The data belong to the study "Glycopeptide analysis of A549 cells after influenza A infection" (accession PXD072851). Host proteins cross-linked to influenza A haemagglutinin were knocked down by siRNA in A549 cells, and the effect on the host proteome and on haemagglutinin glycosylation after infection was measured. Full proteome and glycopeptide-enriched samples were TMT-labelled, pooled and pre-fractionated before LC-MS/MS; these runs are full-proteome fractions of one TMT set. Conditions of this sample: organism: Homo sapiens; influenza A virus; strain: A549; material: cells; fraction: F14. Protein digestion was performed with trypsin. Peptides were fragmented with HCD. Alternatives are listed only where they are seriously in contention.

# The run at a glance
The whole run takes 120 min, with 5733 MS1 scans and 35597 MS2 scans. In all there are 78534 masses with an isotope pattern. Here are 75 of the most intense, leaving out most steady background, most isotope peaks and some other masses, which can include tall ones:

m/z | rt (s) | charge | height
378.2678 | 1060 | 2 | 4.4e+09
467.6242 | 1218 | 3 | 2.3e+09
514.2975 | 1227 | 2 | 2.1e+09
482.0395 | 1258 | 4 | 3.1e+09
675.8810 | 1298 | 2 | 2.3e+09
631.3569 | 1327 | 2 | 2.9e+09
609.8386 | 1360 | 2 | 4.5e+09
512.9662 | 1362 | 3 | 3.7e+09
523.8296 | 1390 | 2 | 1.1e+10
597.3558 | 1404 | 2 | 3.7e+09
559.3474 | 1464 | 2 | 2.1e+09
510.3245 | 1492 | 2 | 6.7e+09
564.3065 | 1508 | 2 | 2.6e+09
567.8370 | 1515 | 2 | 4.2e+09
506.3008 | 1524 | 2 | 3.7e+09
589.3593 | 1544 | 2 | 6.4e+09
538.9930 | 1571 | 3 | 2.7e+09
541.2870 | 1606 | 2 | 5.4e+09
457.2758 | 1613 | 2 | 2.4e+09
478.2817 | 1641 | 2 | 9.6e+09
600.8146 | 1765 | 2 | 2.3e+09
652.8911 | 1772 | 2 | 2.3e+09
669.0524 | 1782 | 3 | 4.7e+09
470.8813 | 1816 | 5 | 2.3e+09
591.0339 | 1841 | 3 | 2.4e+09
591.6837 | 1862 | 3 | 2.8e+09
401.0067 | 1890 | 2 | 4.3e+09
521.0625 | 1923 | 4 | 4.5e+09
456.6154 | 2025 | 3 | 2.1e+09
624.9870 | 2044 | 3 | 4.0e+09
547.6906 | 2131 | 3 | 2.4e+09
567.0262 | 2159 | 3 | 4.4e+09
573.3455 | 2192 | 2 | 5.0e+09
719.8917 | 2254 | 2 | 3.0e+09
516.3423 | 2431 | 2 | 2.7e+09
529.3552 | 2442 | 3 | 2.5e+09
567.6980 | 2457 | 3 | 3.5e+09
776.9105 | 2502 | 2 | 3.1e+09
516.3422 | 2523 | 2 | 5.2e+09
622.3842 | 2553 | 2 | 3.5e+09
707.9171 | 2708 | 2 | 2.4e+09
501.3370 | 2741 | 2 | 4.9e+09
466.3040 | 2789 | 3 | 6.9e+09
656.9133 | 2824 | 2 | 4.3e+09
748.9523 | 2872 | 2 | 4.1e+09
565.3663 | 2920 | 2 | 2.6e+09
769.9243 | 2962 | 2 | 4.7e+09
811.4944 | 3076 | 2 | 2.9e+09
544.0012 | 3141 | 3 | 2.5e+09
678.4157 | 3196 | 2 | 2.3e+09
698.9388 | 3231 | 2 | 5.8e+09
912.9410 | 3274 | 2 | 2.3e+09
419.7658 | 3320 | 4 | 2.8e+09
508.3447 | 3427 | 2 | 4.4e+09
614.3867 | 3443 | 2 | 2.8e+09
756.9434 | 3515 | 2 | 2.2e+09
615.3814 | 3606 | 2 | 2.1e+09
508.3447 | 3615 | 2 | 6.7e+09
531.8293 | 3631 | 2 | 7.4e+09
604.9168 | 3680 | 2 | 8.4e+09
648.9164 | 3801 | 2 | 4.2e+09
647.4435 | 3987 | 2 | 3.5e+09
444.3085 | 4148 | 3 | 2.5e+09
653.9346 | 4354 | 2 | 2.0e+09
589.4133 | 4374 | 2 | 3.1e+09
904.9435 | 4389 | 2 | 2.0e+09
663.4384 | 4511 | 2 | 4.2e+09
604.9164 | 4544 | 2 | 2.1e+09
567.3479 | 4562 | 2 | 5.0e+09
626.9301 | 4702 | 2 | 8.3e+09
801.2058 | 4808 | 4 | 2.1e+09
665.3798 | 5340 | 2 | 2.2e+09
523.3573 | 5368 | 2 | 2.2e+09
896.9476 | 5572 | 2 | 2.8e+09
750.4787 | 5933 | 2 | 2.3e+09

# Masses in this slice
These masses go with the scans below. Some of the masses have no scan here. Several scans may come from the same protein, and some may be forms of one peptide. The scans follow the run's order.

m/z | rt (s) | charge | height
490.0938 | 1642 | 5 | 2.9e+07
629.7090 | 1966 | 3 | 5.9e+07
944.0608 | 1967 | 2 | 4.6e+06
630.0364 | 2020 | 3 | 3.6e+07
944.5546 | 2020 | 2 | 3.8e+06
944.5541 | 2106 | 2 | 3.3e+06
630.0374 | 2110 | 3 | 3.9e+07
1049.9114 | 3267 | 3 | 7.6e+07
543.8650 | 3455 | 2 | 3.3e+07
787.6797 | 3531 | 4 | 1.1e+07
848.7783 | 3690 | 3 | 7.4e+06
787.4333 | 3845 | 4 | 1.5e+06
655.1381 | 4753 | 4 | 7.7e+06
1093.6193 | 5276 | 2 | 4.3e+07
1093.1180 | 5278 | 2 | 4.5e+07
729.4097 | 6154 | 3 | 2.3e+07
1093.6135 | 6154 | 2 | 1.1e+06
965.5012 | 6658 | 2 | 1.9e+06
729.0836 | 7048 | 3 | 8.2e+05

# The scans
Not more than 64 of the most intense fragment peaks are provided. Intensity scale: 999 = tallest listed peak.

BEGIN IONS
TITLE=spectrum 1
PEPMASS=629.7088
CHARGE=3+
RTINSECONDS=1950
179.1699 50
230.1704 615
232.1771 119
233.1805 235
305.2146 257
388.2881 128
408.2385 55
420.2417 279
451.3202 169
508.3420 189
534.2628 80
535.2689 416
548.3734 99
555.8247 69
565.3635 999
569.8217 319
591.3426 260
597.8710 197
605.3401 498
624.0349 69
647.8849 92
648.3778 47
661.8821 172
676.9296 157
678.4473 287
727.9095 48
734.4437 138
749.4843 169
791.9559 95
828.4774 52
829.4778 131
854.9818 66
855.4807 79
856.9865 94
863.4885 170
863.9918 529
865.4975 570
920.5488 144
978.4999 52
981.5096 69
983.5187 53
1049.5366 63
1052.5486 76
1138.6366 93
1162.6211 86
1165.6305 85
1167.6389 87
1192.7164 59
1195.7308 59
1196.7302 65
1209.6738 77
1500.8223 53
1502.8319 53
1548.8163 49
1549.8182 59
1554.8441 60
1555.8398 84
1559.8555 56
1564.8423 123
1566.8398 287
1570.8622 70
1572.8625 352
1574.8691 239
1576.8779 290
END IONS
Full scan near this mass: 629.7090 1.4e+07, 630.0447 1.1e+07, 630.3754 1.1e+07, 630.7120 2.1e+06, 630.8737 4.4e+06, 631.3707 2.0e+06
Matches:
1) (tmtpro)-DDK(tmtpro)GNAIGGK(tmtpro) (prob. 99%)
Protein: Aldo-keto reductase family 1 member B10 (AKR1B10, O60218)
Marked peaks:
  305.2146 whole tag
  420.2417 b1+
  451.3202 y1+
  508.3420 y2+
  535.2689 b2+
  565.3635 y3+
  569.8217 b5++
  605.3401 b6++
  624.0349 precursor-NH3+++
  661.8821 b7++
  676.9296 y8++
  678.4473 y4+
  734.4437 y9++
  749.4843 y5+
  920.5488 y7+
  1138.6366 b5+
  1209.6738 b6+

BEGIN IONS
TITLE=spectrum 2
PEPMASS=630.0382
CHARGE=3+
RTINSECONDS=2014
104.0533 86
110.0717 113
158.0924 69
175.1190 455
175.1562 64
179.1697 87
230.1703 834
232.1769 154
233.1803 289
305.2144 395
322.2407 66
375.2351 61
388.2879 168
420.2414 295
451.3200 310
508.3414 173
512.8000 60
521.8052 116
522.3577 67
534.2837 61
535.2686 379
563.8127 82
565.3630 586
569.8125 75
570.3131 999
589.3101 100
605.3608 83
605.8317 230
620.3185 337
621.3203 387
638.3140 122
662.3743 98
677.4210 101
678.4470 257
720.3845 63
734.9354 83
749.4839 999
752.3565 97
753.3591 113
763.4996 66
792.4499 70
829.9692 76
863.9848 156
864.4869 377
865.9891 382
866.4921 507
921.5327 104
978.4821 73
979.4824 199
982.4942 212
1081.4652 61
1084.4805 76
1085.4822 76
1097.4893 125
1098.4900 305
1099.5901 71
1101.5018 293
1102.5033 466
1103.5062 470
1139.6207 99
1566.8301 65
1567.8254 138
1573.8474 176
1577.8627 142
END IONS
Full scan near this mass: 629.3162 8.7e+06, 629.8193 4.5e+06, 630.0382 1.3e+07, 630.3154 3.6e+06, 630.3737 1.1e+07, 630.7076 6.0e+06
Relative to scan 1, the neutral mass is about 0.99 Da heavier. Shared peaks include that scan's b1+, b2+, y1+, y2+, y3+, y4+ and y5+. Moved by the same mass, divided by the ion's charge: scan 1's b5+ to 1139.6207, b5++ to 570.3131, b6++ to 605.8317, b7++ to 662.3743, y7+ to 921.5327.
Matches:
1) (tmtpro)-DDK(tmtpro)GN(deam)AIGGK(tmtpro) (prob. 99%)
Protein: Aldo-keto reductase family 1 member B10 (AKR1B10, O60218)
Marked peaks:
  305.2144 whole tag
  420.2414 b1+
  451.3200 y1+
  508.3414 y2+
  512.8000 b4++
  535.2686 b2+
  565.3630 y3+
  570.3131 b5++
  605.3608 DK(tmtpro)G internal
  605.8317 b6++
  662.3743 b7++
  677.4210 y8++
  678.4470 y4+
  720.3845 DK(tmtpro)GN(deam) internal
  734.9354 y9++
  749.4839 y5+
  921.5327 y7+
  1139.6207 b5+

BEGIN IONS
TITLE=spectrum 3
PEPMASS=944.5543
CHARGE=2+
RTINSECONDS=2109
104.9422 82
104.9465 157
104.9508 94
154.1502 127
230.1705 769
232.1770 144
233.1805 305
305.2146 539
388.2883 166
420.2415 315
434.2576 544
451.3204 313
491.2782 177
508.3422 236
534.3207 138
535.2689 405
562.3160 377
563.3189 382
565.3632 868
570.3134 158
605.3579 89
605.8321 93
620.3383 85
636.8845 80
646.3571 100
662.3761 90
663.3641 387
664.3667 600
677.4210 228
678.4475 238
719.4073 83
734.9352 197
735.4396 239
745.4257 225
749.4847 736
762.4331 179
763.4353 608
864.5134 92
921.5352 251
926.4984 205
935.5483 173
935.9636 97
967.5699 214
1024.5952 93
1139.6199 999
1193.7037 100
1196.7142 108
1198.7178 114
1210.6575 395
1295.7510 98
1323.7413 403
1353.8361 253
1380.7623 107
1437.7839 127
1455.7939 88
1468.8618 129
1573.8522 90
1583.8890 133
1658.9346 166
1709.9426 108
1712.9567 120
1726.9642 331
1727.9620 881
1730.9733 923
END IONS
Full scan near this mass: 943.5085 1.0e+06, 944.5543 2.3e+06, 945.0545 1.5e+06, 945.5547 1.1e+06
The same neutral mass as scan 2, in a different charge state, but 2 min later. Shared peaks include scan 2's y1+, y2+, y3+, y4+, y5+, y7+, y8++ and y9++.
Matches:
1) (tmtpro)-DDK(tmtpro)GN(deam)AIGGK(tmtpro) (prob. 99%)
Protein: Aldo-keto reductase family 1 member B10 (AKR1B10, O60218)
Marked peaks:
  305.2146 whole tag
  420.2415 b1+
  451.3204 y1+
  508.3422 y2+
  535.2689 b2+
  565.3632 y3+
  570.3134 b5++
  605.3579 DK(tmtpro)G internal
  605.8321 b6++
  662.3761 b7++
  677.4210 y8++
  678.4475 y4+
  734.9352 y9++
  735.4396 y9++ iso1
  749.4847 y5+
  864.5134 y6+
  921.5352 y7+
  935.5483 precursor-H2O++
  967.5699 b3+
  1024.5952 b4+
  1139.6199 b5+
  1210.6575 b6+
  1295.7510 a7+
  1323.7413 b7+
  1353.8361 y8+
  1380.7623 b8+
  1437.7839 b9+
  1468.8618 y9+

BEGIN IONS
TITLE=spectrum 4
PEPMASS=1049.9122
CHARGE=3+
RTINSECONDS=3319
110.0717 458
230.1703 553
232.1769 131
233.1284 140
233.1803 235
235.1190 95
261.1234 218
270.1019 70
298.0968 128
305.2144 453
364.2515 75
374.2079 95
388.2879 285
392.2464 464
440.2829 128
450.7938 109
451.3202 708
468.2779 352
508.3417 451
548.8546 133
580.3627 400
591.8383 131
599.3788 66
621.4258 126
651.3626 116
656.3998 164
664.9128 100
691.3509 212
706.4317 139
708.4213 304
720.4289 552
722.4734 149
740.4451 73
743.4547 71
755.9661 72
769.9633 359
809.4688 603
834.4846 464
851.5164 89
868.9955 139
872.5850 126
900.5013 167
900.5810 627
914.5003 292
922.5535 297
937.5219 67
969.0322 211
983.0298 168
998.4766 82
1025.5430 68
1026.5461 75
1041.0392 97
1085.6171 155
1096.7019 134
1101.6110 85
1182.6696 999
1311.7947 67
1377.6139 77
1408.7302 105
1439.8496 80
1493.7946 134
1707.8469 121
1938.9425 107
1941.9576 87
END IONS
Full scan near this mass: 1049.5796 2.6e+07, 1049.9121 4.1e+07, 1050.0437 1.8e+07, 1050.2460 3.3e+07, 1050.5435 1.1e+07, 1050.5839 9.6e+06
Matches:
1) (tmtpro)-YK(tmtpro)PVTNQVEC(cam)HPYLTQEK(tmtpro) isolated at M+1 (prob. 99%)
Protein: Aldo-keto reductase family 1 member B10 (AKR1B10, O60218) (or a close relative)
Marked peaks:
  110.0717 imm(H)
  233.1284 PY-CO internal
  235.1190 HP internal
  261.1234 PY internal
  270.1019 C(cam)H-CO internal
  298.0968 C(cam)H internal
  305.2144 whole tag
  374.2079 PYL internal
  440.2829 a1+
  450.7938 b2++
  451.3202 y1+
  468.2779 b1+
  548.8546 b4++
  580.3627 y2+
  591.8383 y7++
  599.3788 b5++
  651.3626 y8-H2O++
  656.3998 b6++
  708.4213 y3+
  720.4289 b7++
  769.9633 b8++
  809.4688 y4+
  834.4846 b9++
  872.5850 a2+
  900.5810 b2+
  914.5003 b10++
  922.5535 y5+
  983.0298 b11++
  1085.6171 y6+
  1096.7019 b4+
  1182.6696 y7+
  1311.7947 b6+
  1439.8496 b7+

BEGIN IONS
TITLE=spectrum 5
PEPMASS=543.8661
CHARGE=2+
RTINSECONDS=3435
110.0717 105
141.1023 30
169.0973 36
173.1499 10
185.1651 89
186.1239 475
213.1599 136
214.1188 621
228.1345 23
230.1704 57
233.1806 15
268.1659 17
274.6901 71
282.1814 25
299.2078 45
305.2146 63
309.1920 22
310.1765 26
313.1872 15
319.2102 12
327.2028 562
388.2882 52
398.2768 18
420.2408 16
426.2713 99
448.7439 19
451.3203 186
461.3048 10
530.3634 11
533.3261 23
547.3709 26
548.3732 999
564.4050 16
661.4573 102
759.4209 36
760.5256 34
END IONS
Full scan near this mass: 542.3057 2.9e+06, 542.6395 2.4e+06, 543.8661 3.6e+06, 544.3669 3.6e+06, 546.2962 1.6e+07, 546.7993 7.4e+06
Matches:
1) NVIVIPK(tmtpro) (prob. 98%)
Protein: Aldo-keto reductase family 1 member B10 (AKR1B10, O60218)
Marked peaks:
  185.1651 VI-CO internal
  186.1239 a2+
  213.1599 VI internal
  214.1188 b2+
  299.2078 a3+
  305.2146 whole tag
  309.1920 b3-H2O+
  310.1765 b3-NH3+
  327.2028 b3+
  398.2768 a4+
  426.2713 b4+
  451.3203 y1+
  530.3634 y2-H2O+
  548.3732 y2+
  661.4573 y3+
  760.5256 y4+

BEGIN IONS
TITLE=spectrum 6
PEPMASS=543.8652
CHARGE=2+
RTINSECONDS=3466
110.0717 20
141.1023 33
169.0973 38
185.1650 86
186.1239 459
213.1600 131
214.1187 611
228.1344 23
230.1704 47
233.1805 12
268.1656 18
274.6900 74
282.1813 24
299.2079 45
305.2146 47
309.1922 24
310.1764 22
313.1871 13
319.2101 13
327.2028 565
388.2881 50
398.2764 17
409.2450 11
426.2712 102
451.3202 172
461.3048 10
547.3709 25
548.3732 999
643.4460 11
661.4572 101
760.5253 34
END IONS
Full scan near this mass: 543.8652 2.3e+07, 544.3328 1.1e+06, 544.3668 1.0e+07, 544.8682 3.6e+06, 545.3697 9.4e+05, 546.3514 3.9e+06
Same precursor as scan 5. Shared peaks include that scan's b2+, b3+, b4+, y1+, y2+, y3+ and y4+.
Matches:
1) NVIVIPK(tmtpro) (prob. 98%)
Protein: Aldo-keto reductase family 1 member B10 (AKR1B10, O60218)
Marked peaks:
  185.1650 VI-CO internal
  186.1239 a2+
  213.1600 VI internal
  214.1187 b2+
  299.2079 a3+
  305.2146 whole tag
  309.1922 b3-H2O+
  310.1764 b3-NH3+
  327.2028 b3+
  398.2764 a4+
  409.2450 b4-NH3+
  426.2712 b4+
  451.3202 y1+
  548.3732 y2+
  643.4460 y3-H2O+
  661.4572 y3+
  760.5253 y4+

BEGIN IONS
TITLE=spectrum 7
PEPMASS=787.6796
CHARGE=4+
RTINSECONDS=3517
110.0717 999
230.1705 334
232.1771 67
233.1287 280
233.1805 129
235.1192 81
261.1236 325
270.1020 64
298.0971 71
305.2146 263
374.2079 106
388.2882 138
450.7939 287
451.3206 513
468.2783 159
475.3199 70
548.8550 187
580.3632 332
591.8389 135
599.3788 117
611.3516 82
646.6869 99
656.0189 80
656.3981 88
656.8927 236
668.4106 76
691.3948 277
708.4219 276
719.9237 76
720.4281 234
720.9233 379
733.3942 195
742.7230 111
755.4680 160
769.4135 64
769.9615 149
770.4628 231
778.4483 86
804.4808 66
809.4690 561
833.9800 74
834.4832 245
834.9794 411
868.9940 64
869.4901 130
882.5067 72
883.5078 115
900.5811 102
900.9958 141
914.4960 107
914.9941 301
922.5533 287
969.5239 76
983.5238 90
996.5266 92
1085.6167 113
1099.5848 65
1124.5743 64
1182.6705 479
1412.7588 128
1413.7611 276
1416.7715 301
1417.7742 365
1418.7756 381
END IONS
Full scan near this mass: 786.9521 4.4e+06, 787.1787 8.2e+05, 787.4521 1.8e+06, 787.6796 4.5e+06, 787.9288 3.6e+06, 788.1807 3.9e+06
Matches:
1) (tmtpro)-YK(tmtpro)PVTN(deam)QVEC(cam)HPYLTQEK(tmtpro) (prob. 70%)
2) (tmtpro)-YK(tmtpro)PVTNQ(deam)VEC(cam)HPYLTQEK(tmtpro) (prob. 20%)
The fragments leave the site open.
Protein: Aldo-keto reductase family 1 member B10 (AKR1B10, O60218) (or a close relative)
Marked peaks (top candidate):
  110.0717 imm(H)
  233.1287 PY-CO internal
  235.1192 HP internal
  261.1236 PY internal
  270.1020 C(cam)H-CO internal
  298.0971 C(cam)H internal
  305.2146 whole tag
  374.2079 PYL internal
  450.7939 b2++
  451.3206 y1+
  468.2783 b1+
  548.8550 b4++
  580.3632 y2+
  591.8389 y7++
  599.3788 b5++
  656.0189 b11+++
  656.8927 b6++
  691.3948 y3-NH3+
  708.4219 y3+
  720.9233 b7++
  742.7230 b13+++
  770.4628 b8++
  809.4690 y4+
  834.9794 b9++
  900.5811 b2+
  914.9941 b10++
  922.5533 y5+
  983.5238 b11++
  1085.6167 y6+
  1124.5743 y16++
  1182.6705 y7+

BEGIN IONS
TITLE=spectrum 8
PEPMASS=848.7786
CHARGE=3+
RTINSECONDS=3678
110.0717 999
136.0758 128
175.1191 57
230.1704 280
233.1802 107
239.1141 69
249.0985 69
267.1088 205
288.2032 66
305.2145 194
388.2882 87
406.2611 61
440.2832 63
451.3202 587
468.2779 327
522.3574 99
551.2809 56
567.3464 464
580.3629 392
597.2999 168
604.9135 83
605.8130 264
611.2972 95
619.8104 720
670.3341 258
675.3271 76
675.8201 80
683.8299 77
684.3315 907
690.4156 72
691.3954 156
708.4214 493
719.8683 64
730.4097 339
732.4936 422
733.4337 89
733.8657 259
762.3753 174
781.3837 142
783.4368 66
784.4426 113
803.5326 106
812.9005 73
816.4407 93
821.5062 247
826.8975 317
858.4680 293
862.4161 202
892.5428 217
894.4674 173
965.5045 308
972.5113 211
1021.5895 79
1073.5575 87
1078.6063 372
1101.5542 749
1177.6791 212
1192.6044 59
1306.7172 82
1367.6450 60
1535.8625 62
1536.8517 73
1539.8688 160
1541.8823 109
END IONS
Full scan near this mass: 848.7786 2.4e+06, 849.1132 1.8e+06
Matches:
1) (tmtpro)-YVYQNEHEVGEAIQEK(tmtpro) (prob. 99%)
Protein: Aldo-keto reductase family 1 member B10 (AKR1B10, O60218)
Marked peaks:
  110.0717 imm(H)
  136.0758 imm(Y)
  239.1141 EH-CO internal
  249.0985 EH-H2O internal
  267.1088 EH internal
  305.2145 whole tag
  440.2832 a1+
  451.3202 y1+
  468.2779 b1+
  567.3464 b2+
  580.3629 y2+
  611.2972 b7-NH3++
  619.8104 b7++
  675.3271 b8-H2O++
  675.8201 b8-NH3++
  684.3315 b8++
  690.4156 y3-H2O+
  691.3954 y3-NH3+
  708.4214 y3+
  730.4097 b3+
  733.8657 b9++
  762.3753 b10++
  821.5062 y4+
  826.8975 b11++
  858.4680 b4+
  862.4161 b12++
  892.5428 y5+
  972.5113 b5+
  1021.5895 y6+
  1073.5575 a6+
  1078.6063 y7+
  1101.5542 b6+
  1177.6791 y8+
  1306.7172 y9+
  1367.6450 b8+

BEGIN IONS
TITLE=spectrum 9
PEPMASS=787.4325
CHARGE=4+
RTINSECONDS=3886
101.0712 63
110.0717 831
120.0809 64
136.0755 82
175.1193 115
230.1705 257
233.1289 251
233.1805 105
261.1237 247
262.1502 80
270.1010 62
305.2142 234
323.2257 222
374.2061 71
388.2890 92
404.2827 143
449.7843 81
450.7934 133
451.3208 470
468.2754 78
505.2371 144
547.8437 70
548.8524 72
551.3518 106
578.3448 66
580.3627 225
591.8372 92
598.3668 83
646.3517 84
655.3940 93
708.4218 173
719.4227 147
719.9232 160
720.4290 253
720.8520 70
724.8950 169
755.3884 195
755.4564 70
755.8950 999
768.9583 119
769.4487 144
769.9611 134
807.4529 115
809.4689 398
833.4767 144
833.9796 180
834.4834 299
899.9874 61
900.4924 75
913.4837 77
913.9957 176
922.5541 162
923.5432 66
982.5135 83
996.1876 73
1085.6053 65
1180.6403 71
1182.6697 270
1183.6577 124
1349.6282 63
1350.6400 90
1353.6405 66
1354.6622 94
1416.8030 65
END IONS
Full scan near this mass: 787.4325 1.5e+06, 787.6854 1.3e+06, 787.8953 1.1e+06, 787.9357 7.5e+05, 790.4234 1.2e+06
Matches:
1) (tmtpro)-YK(tmtpro)PVTNQVEC(cam)HPYLTQEK(tmtpro) (prob. 99%)
Protein: Aldo-keto reductase family 1 member B10 (AKR1B10, O60218) (or a close relative)
Marked peaks:
  101.0712 imm(Q)
  110.0717 imm(H)
  136.0755 imm(Y)
  305.2142 whole tag
  374.2061 PYL internal
  450.7934 b2++
  451.3208 y1+
  468.2754 b1+
  548.8524 b4++
  580.3627 y2+
  591.8372 y7++
  708.4218 y3+
  720.4290 b7++
  769.9611 b8++
  809.4689 y4+
  834.4834 b9++
  922.5541 y5+
  1182.6697 y7+

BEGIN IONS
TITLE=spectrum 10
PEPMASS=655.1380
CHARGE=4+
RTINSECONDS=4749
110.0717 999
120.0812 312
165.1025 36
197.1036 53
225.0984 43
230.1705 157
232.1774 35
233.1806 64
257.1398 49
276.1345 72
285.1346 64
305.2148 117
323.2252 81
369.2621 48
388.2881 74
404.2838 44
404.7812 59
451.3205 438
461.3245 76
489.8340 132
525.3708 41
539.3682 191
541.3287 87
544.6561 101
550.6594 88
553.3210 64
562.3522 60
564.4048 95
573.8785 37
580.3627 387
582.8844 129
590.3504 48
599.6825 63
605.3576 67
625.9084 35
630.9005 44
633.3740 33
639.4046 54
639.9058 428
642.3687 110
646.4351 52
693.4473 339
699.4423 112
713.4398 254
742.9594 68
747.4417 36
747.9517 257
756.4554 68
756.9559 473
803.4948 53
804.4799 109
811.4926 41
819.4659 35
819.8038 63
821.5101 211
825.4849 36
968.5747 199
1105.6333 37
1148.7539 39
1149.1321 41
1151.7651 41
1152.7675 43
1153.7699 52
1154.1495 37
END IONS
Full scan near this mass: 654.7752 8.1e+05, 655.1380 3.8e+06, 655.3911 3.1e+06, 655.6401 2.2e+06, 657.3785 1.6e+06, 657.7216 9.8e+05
Matches:
1) (tmtpro)-K(tmtpro)ALGVSNFSHFQIEK(tmtpro) (prob. 99%)
Protein: Aldo-keto reductase family 1 member B10 (AKR1B10, O60218)
Marked peaks:
  110.0717 imm(H)
  120.0812 imm(F)
  197.1036 SH-CO internal
  225.0984 SH internal
  257.1398 HF-CO internal
  276.1345 FQ internal
  285.1346 HF internal
  305.2148 whole tag
  369.2621 b1++
  404.7812 b2++
  451.3205 y1+
  461.3245 b3++
  489.8340 b4++
  539.3682 b5++
  550.6594 b10+++
  553.3210 y6++
  562.3522 y2-H2O+
  573.8785 b6-H2O++
  580.3627 y2+
  582.8844 b6++
  599.6825 b11+++
  630.9005 b7-H2O++
  639.9058 b7++
  642.3687 b12+++
  693.4473 y3+
  713.4398 b8++
  747.9517 b9-H2O++
  756.9559 b9++
  803.4948 y4-H2O+
  804.4799 y4-NH3+
  821.5101 y4+
  825.4849 b10++
  968.5747 y5+
  1105.6333 y6+

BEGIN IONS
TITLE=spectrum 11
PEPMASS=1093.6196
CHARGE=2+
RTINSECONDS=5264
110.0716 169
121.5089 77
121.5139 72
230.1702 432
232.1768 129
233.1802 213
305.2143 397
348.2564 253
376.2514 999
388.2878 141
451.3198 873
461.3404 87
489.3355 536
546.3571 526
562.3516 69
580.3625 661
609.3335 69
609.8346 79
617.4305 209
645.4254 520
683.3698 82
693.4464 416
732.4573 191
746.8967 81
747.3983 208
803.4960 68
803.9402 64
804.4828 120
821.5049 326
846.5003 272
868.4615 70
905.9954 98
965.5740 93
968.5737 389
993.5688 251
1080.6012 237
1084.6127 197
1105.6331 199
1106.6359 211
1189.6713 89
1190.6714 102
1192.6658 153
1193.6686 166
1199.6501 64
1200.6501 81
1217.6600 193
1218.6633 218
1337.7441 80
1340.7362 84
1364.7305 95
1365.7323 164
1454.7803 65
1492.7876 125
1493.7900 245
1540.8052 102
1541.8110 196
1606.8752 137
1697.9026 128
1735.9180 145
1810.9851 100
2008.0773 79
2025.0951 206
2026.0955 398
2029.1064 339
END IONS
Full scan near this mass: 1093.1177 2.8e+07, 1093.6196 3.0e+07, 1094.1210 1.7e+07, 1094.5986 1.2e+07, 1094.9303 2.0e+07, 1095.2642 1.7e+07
Matches:
1) (tmtpro)-ALGVSNFSHFQIEK(tmtpro) isolated at M+1 (prob. 99%)
Protein: Aldo-keto reductase family 1 member B10 (AKR1B10, O60218)
Marked peaks:
  110.0716 imm(H)
  305.2143 whole tag
  348.2564 a1+
  376.2514 b1+
  451.3198 y1+
  461.3404 a2+
  489.3355 b2+
  546.3571 b3+
  562.3516 y2-H2O+
  580.3625 y2+
  609.3335 b9++
  609.8346 b9++ iso1
  617.4305 a4+
  645.4254 b4+
  693.4464 y3+
  732.4573 b5+
  746.8967 b11++
  747.3983 b11++ iso1
  803.4960 y4-H2O+
  804.4828 y4-NH3+
  821.5049 y4+
  846.5003 b6+
  965.5740 a7+
  968.5737 y5+
  993.5688 b7+
  1080.6012 b8+
  1084.6127 precursor-NH3++
  1105.6331 y6+
  1106.6359 y6+ iso1
  1189.6713 a9+
  1190.6714 a9+ iso1
  1192.6658 y7+
  1193.6686 y7+ iso1
  1199.6501 b9-H2O+
  1200.6501 b9-H2O+ iso1
  1217.6600 b9+
  1218.6633 b9+ iso1
  1364.7305 b10+
  1365.7323 b10+ iso1
  1492.7876 b11+
  1493.7900 b11+ iso1
  1540.8052 y10+
  1541.8110 y10+ iso1

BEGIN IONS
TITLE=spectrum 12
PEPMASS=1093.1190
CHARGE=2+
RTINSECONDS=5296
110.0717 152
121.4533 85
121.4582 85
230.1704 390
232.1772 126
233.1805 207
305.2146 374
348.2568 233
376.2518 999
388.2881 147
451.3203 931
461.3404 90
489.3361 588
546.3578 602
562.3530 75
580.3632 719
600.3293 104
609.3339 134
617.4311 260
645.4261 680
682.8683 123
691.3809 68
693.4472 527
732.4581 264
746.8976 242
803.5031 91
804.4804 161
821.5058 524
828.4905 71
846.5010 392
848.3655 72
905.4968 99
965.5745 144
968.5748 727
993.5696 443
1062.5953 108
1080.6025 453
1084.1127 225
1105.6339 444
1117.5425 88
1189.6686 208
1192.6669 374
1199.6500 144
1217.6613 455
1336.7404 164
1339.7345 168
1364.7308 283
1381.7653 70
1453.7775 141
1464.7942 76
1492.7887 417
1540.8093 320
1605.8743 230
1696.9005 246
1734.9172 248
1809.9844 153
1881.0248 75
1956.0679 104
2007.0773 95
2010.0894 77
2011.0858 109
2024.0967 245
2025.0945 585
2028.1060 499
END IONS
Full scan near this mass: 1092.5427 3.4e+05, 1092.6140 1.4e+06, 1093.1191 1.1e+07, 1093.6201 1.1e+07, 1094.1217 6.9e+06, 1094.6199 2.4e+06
Compared with scan 10, this peptide measures about 432.30 Da lighter. Recurring here: that scan's y1+, y2+, y3+, y4+, y5+ and y6+. Moved by the same mass, divided by the ion's charge: scan 10's b10++ to 609.3339 (b9++ here).
Matches:
1) (tmtpro)-ALGVSNFSHFQIEK(tmtpro) (prob. 99%)
Protein: Aldo-keto reductase family 1 member B10 (AKR1B10, O60218)
Marked peaks:
  110.0717 imm(H)
  305.2146 whole tag
  348.2568 a1+
  376.2518 b1+
  451.3203 y1+
  461.3404 a2+
  489.3361 b2+
  546.3578 b3+
  562.3530 y2-H2O+
  580.3632 y2+
  600.3293 b9-H2O++
  609.3339 b9++
  617.4311 a4+
  645.4261 b4+
  682.8683 b10++
  693.4472 y3+
  732.4581 b5+
  746.8976 b11++
  803.5031 y4-H2O+
  804.4804 y4-NH3+
  821.5058 y4+
  828.4905 b6-H2O+
  846.5010 b6+
  905.4968 y13++
  965.5745 a7+
  968.5748 y5+
  993.5696 b7+
  1062.5953 b8-H2O+
  1080.6025 b8+
  1084.1127 precursor-H2O++
  1105.6339 y6+
  1189.6686 a9+
  1192.6669 y7+
  1199.6500 b9-H2O+
  1217.6613 b9+
  1336.7404 a10+
  1339.7345 y8+
  1364.7308 b10+
  1453.7775 y9+
  1464.7942 a11+
  1492.7887 b11+
  1540.8093 y10+
  1605.8743 b12+
  1696.9005 y12+
  1734.9172 b13+
  1809.9844 y13+

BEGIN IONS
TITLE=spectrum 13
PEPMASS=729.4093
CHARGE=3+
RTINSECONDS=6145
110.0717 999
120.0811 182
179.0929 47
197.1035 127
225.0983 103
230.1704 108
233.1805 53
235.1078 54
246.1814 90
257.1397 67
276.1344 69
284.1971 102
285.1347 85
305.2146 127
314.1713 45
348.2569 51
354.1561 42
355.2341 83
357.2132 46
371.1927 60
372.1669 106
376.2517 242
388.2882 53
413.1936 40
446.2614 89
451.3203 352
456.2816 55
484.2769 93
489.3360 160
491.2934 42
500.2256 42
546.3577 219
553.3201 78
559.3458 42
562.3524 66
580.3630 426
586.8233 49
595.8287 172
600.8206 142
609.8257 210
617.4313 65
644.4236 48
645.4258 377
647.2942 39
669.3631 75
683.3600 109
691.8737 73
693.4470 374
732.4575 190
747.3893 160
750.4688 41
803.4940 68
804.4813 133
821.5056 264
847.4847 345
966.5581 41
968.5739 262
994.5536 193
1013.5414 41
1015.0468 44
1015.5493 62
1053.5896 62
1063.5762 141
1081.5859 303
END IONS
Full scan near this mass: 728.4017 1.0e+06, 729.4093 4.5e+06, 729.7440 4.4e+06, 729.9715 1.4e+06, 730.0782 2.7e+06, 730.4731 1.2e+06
Relative to scan 12, this peptide measures about 0.98 Da heavier. Shared peaks include that scan's b3+, b4+, b5+, y1+, y2+, y3+, y4+ and y5+. Shifted by that mass, divided by the ion's charge: that scan's b6+ to 847.4847, b7+ to 994.5536, b8+ to 1081.5859, b9++ to 609.8257, b10++ to 683.3600.
Matches:
1) (tmtpro)-ALGVSN(deam)FSHFQIEK(tmtpro) (prob. 99%)
Protein: Aldo-keto reductase family 1 member B10 (AKR1B10, O60218)
Marked peaks:
  110.0717 imm(H)
  120.0811 imm(F)
  197.1035 SH-CO internal
  225.0983 SH internal
  235.1078 FS internal
  257.1397 HF-CO internal
  276.1344 FQ internal
  285.1347 HF internal
  305.2146 whole tag
  348.2569 a1+
  354.1561 FSH-H2O internal
  357.2132 LGVS internal
  371.1927 QIE internal
  372.1669 FSH internal
  376.2517 b1+
  413.1936 HFQ internal
  451.3203 y1+
  489.3360 b2+
  500.2256 SHFQ internal
  546.3577 b3+
  553.3201 y6++
  562.3524 y2-H2O+
  580.3630 y2+
  600.8206 b9-H2O++
  609.8257 b9++
  617.4313 a4+
  645.4258 b4+
  683.3600 b10++
  693.4470 y3+
  732.4575 b5+
  747.3893 b11++
  803.4940 y4-H2O+
  804.4813 y4-NH3+
  821.5056 y4+
  847.4847 b6+
  966.5581 a7+
  968.5739 y5+
  994.5536 b7+
  1053.5896 a8+
  1063.5762 b8-H2O+
  1081.5859 b8+

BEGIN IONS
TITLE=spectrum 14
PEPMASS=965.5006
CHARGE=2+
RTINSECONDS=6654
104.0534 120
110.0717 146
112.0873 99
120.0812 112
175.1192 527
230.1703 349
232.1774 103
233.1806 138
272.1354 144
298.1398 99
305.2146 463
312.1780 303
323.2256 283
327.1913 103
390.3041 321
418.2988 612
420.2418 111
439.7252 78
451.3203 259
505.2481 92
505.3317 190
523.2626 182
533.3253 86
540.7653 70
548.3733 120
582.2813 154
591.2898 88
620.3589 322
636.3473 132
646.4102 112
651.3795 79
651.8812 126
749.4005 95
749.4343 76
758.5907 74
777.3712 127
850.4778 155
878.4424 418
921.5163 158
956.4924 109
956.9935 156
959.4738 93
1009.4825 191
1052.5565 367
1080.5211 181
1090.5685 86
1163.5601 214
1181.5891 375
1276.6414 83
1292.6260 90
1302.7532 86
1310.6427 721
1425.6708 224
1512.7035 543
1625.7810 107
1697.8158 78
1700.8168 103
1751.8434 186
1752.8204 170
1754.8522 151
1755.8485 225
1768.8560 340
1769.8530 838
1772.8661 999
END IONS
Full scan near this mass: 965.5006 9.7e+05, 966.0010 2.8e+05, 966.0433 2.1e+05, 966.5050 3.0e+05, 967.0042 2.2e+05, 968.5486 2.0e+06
Matches:
1) (tmtpro)-LSDEEMATILSFNR (prob. 99%)
Protein: Aldo-keto reductase family 1 member B10 (AKR1B10, O60218) (or a close relative)
Marked peaks:
  104.0534 imm(M)
  112.0873 imm(R-NH3)
  120.0812 imm(F)
  175.1192 y1+
  272.1354 y2-NH3+
  305.2146 whole tag
  390.3041 a1+
  418.2988 b1+
  505.2481 y4-H2O+
  505.3317 b2+
  523.2626 y4+
  620.3589 b3+
  636.3473 y5+
  749.4005 b4+
  749.4343 y6+
  850.4778 y7+
  878.4424 b5+
  921.5163 y8+
  956.4924 precursor-H2O++
  956.9935 precursor-NH3++
  1009.4825 b6+
  1052.5565 y9+
  1080.5211 b7+
  1163.5601 b8-H2O+
  1276.6414 b9-H2O+
  1292.6260 y11-H2O+
  1310.6427 y11+
  1425.6708 y12+
  1512.7035 y13+

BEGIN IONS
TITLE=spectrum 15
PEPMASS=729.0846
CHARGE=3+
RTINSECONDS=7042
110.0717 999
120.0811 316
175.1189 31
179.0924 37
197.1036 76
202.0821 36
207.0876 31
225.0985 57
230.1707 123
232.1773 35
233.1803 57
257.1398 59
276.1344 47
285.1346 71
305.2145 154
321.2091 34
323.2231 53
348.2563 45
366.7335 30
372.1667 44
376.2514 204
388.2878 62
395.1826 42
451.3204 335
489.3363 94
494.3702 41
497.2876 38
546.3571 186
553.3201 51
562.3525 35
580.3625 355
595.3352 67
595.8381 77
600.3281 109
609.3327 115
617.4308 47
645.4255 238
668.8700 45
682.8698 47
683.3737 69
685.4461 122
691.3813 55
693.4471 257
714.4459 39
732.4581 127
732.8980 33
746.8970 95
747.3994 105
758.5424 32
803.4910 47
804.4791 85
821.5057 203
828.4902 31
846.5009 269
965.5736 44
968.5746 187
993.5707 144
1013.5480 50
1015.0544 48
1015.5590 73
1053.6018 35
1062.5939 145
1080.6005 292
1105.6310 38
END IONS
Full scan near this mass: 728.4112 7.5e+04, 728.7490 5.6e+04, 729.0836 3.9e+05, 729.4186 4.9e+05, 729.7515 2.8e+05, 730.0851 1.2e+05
The same neutral mass as scan 12, in a different charge state, but 29 min later. The peaks in common include that scan's b10++, b11++, y1+, y2+, y3+, y4+, y5+ and y6+.
Matches:
1) (tmtpro)-ALGVSNFSHFQIEK(tmtpro) (prob. 99%)
Protein: Aldo-keto reductase family 1 member B10 (AKR1B10, O60218)
Marked peaks:
  110.0717 imm(H)
  120.0811 imm(F)
  197.1036 SH-CO internal
  202.0821 SN internal
  207.0876 SH-H2O internal
  225.0985 SH internal
  257.1398 HF-CO internal
  276.1344 FQ internal
  285.1346 HF internal
  305.2145 whole tag
  348.2563 a1+
  372.1667 FSH internal
  376.2514 b1+
  451.3204 y1+
  489.3363 b2+
  546.3571 b3+
  553.3201 y6++
  562.3525 y2-H2O+
  580.3625 y2+
  600.3281 b9-H2O++
  609.3327 b9++
  617.4308 a4+
  645.4255 b4+
  682.8698 b10++
  683.3737 b10++ iso1
  693.4471 y3+
  714.4459 b5-H2O+
  732.4581 b5+
  746.8970 b11++
  747.3994 b11++ iso1
  803.4910 y4-H2O+
  804.4791 y4-NH3+
  821.5057 y4+
  828.4902 b6-H2O+
  846.5009 b6+
  965.5736 a7+
  968.5746 y5+
  993.5707 b7+
  1062.5939 b8-H2O+
  1080.6005 b8+
  1105.6310 y6+

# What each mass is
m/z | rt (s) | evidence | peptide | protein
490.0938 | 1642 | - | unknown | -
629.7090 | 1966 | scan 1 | (tmtpro)-DDK(tmtpro)GNAIGGK(tmtpro) | AKR1B10
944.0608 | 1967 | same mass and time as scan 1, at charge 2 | (tmtpro)-DDK(tmtpro)GNAIGGK(tmtpro) | AKR1B10
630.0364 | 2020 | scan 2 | (tmtpro)-DDK(tmtpro)GN(deam)AIGGK(tmtpro) | AKR1B10
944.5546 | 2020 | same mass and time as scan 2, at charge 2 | (tmtpro)-DDK(tmtpro)GN(deam)AIGGK(tmtpro) | AKR1B10
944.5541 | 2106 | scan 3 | (tmtpro)-DDK(tmtpro)GN(deam)AIGGK(tmtpro) | AKR1B10
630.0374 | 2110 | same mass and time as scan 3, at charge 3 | (tmtpro)-DDK(tmtpro)GN(deam)AIGGK(tmtpro) | AKR1B10
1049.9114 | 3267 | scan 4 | (tmtpro)-YK(tmtpro)PVTNQVEC(cam)HPYLTQEK(tmtpro) isolated at M+1 | AKR1B10 (or a close relative)
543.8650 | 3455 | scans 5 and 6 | NVIVIPK(tmtpro) | AKR1B10
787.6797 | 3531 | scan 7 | (tmtpro)-YK(tmtpro)PVTN(deam)QVEC(cam)HPYLTQEK(tmtpro) (site uncertain) | AKR1B10 (or a close relative)
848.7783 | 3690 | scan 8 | (tmtpro)-YVYQNEHEVGEAIQEK(tmtpro) | AKR1B10
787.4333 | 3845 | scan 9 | (tmtpro)-YK(tmtpro)PVTNQVEC(cam)HPYLTQEK(tmtpro) | AKR1B10 (or a close relative)
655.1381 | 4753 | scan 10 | (tmtpro)-K(tmtpro)ALGVSNFSHFQIEK(tmtpro) | AKR1B10
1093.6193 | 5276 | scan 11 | (tmtpro)-ALGVSNFSHFQIEK(tmtpro) isolated at M+1 | AKR1B10
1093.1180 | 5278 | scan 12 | (tmtpro)-ALGVSNFSHFQIEK(tmtpro) | AKR1B10
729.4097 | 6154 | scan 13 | (tmtpro)-ALGVSN(deam)FSHFQIEK(tmtpro) | AKR1B10
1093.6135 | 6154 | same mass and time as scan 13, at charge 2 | (tmtpro)-ALGVSN(deam)FSHFQIEK(tmtpro) | AKR1B10
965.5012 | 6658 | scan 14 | (tmtpro)-LSDEEMATILSFNR | AKR1B10 (or a close relative)
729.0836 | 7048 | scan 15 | (tmtpro)-ALGVSNFSHFQIEK(tmtpro) | AKR1B10

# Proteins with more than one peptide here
- Scans 1, 2, 3, 4, 5, 6, 7, 8, 9, 10, 11, 12, 13, 14 and 15: 7 peptides of Aldo-keto reductase family 1 member B10 (AKR1B10, O60218). These scans cover residues 47-62, 126-135, 155-169, 178-195, 257-263 and 281-294 of its 316 residues. 2 of the peptides could also come from a close relative.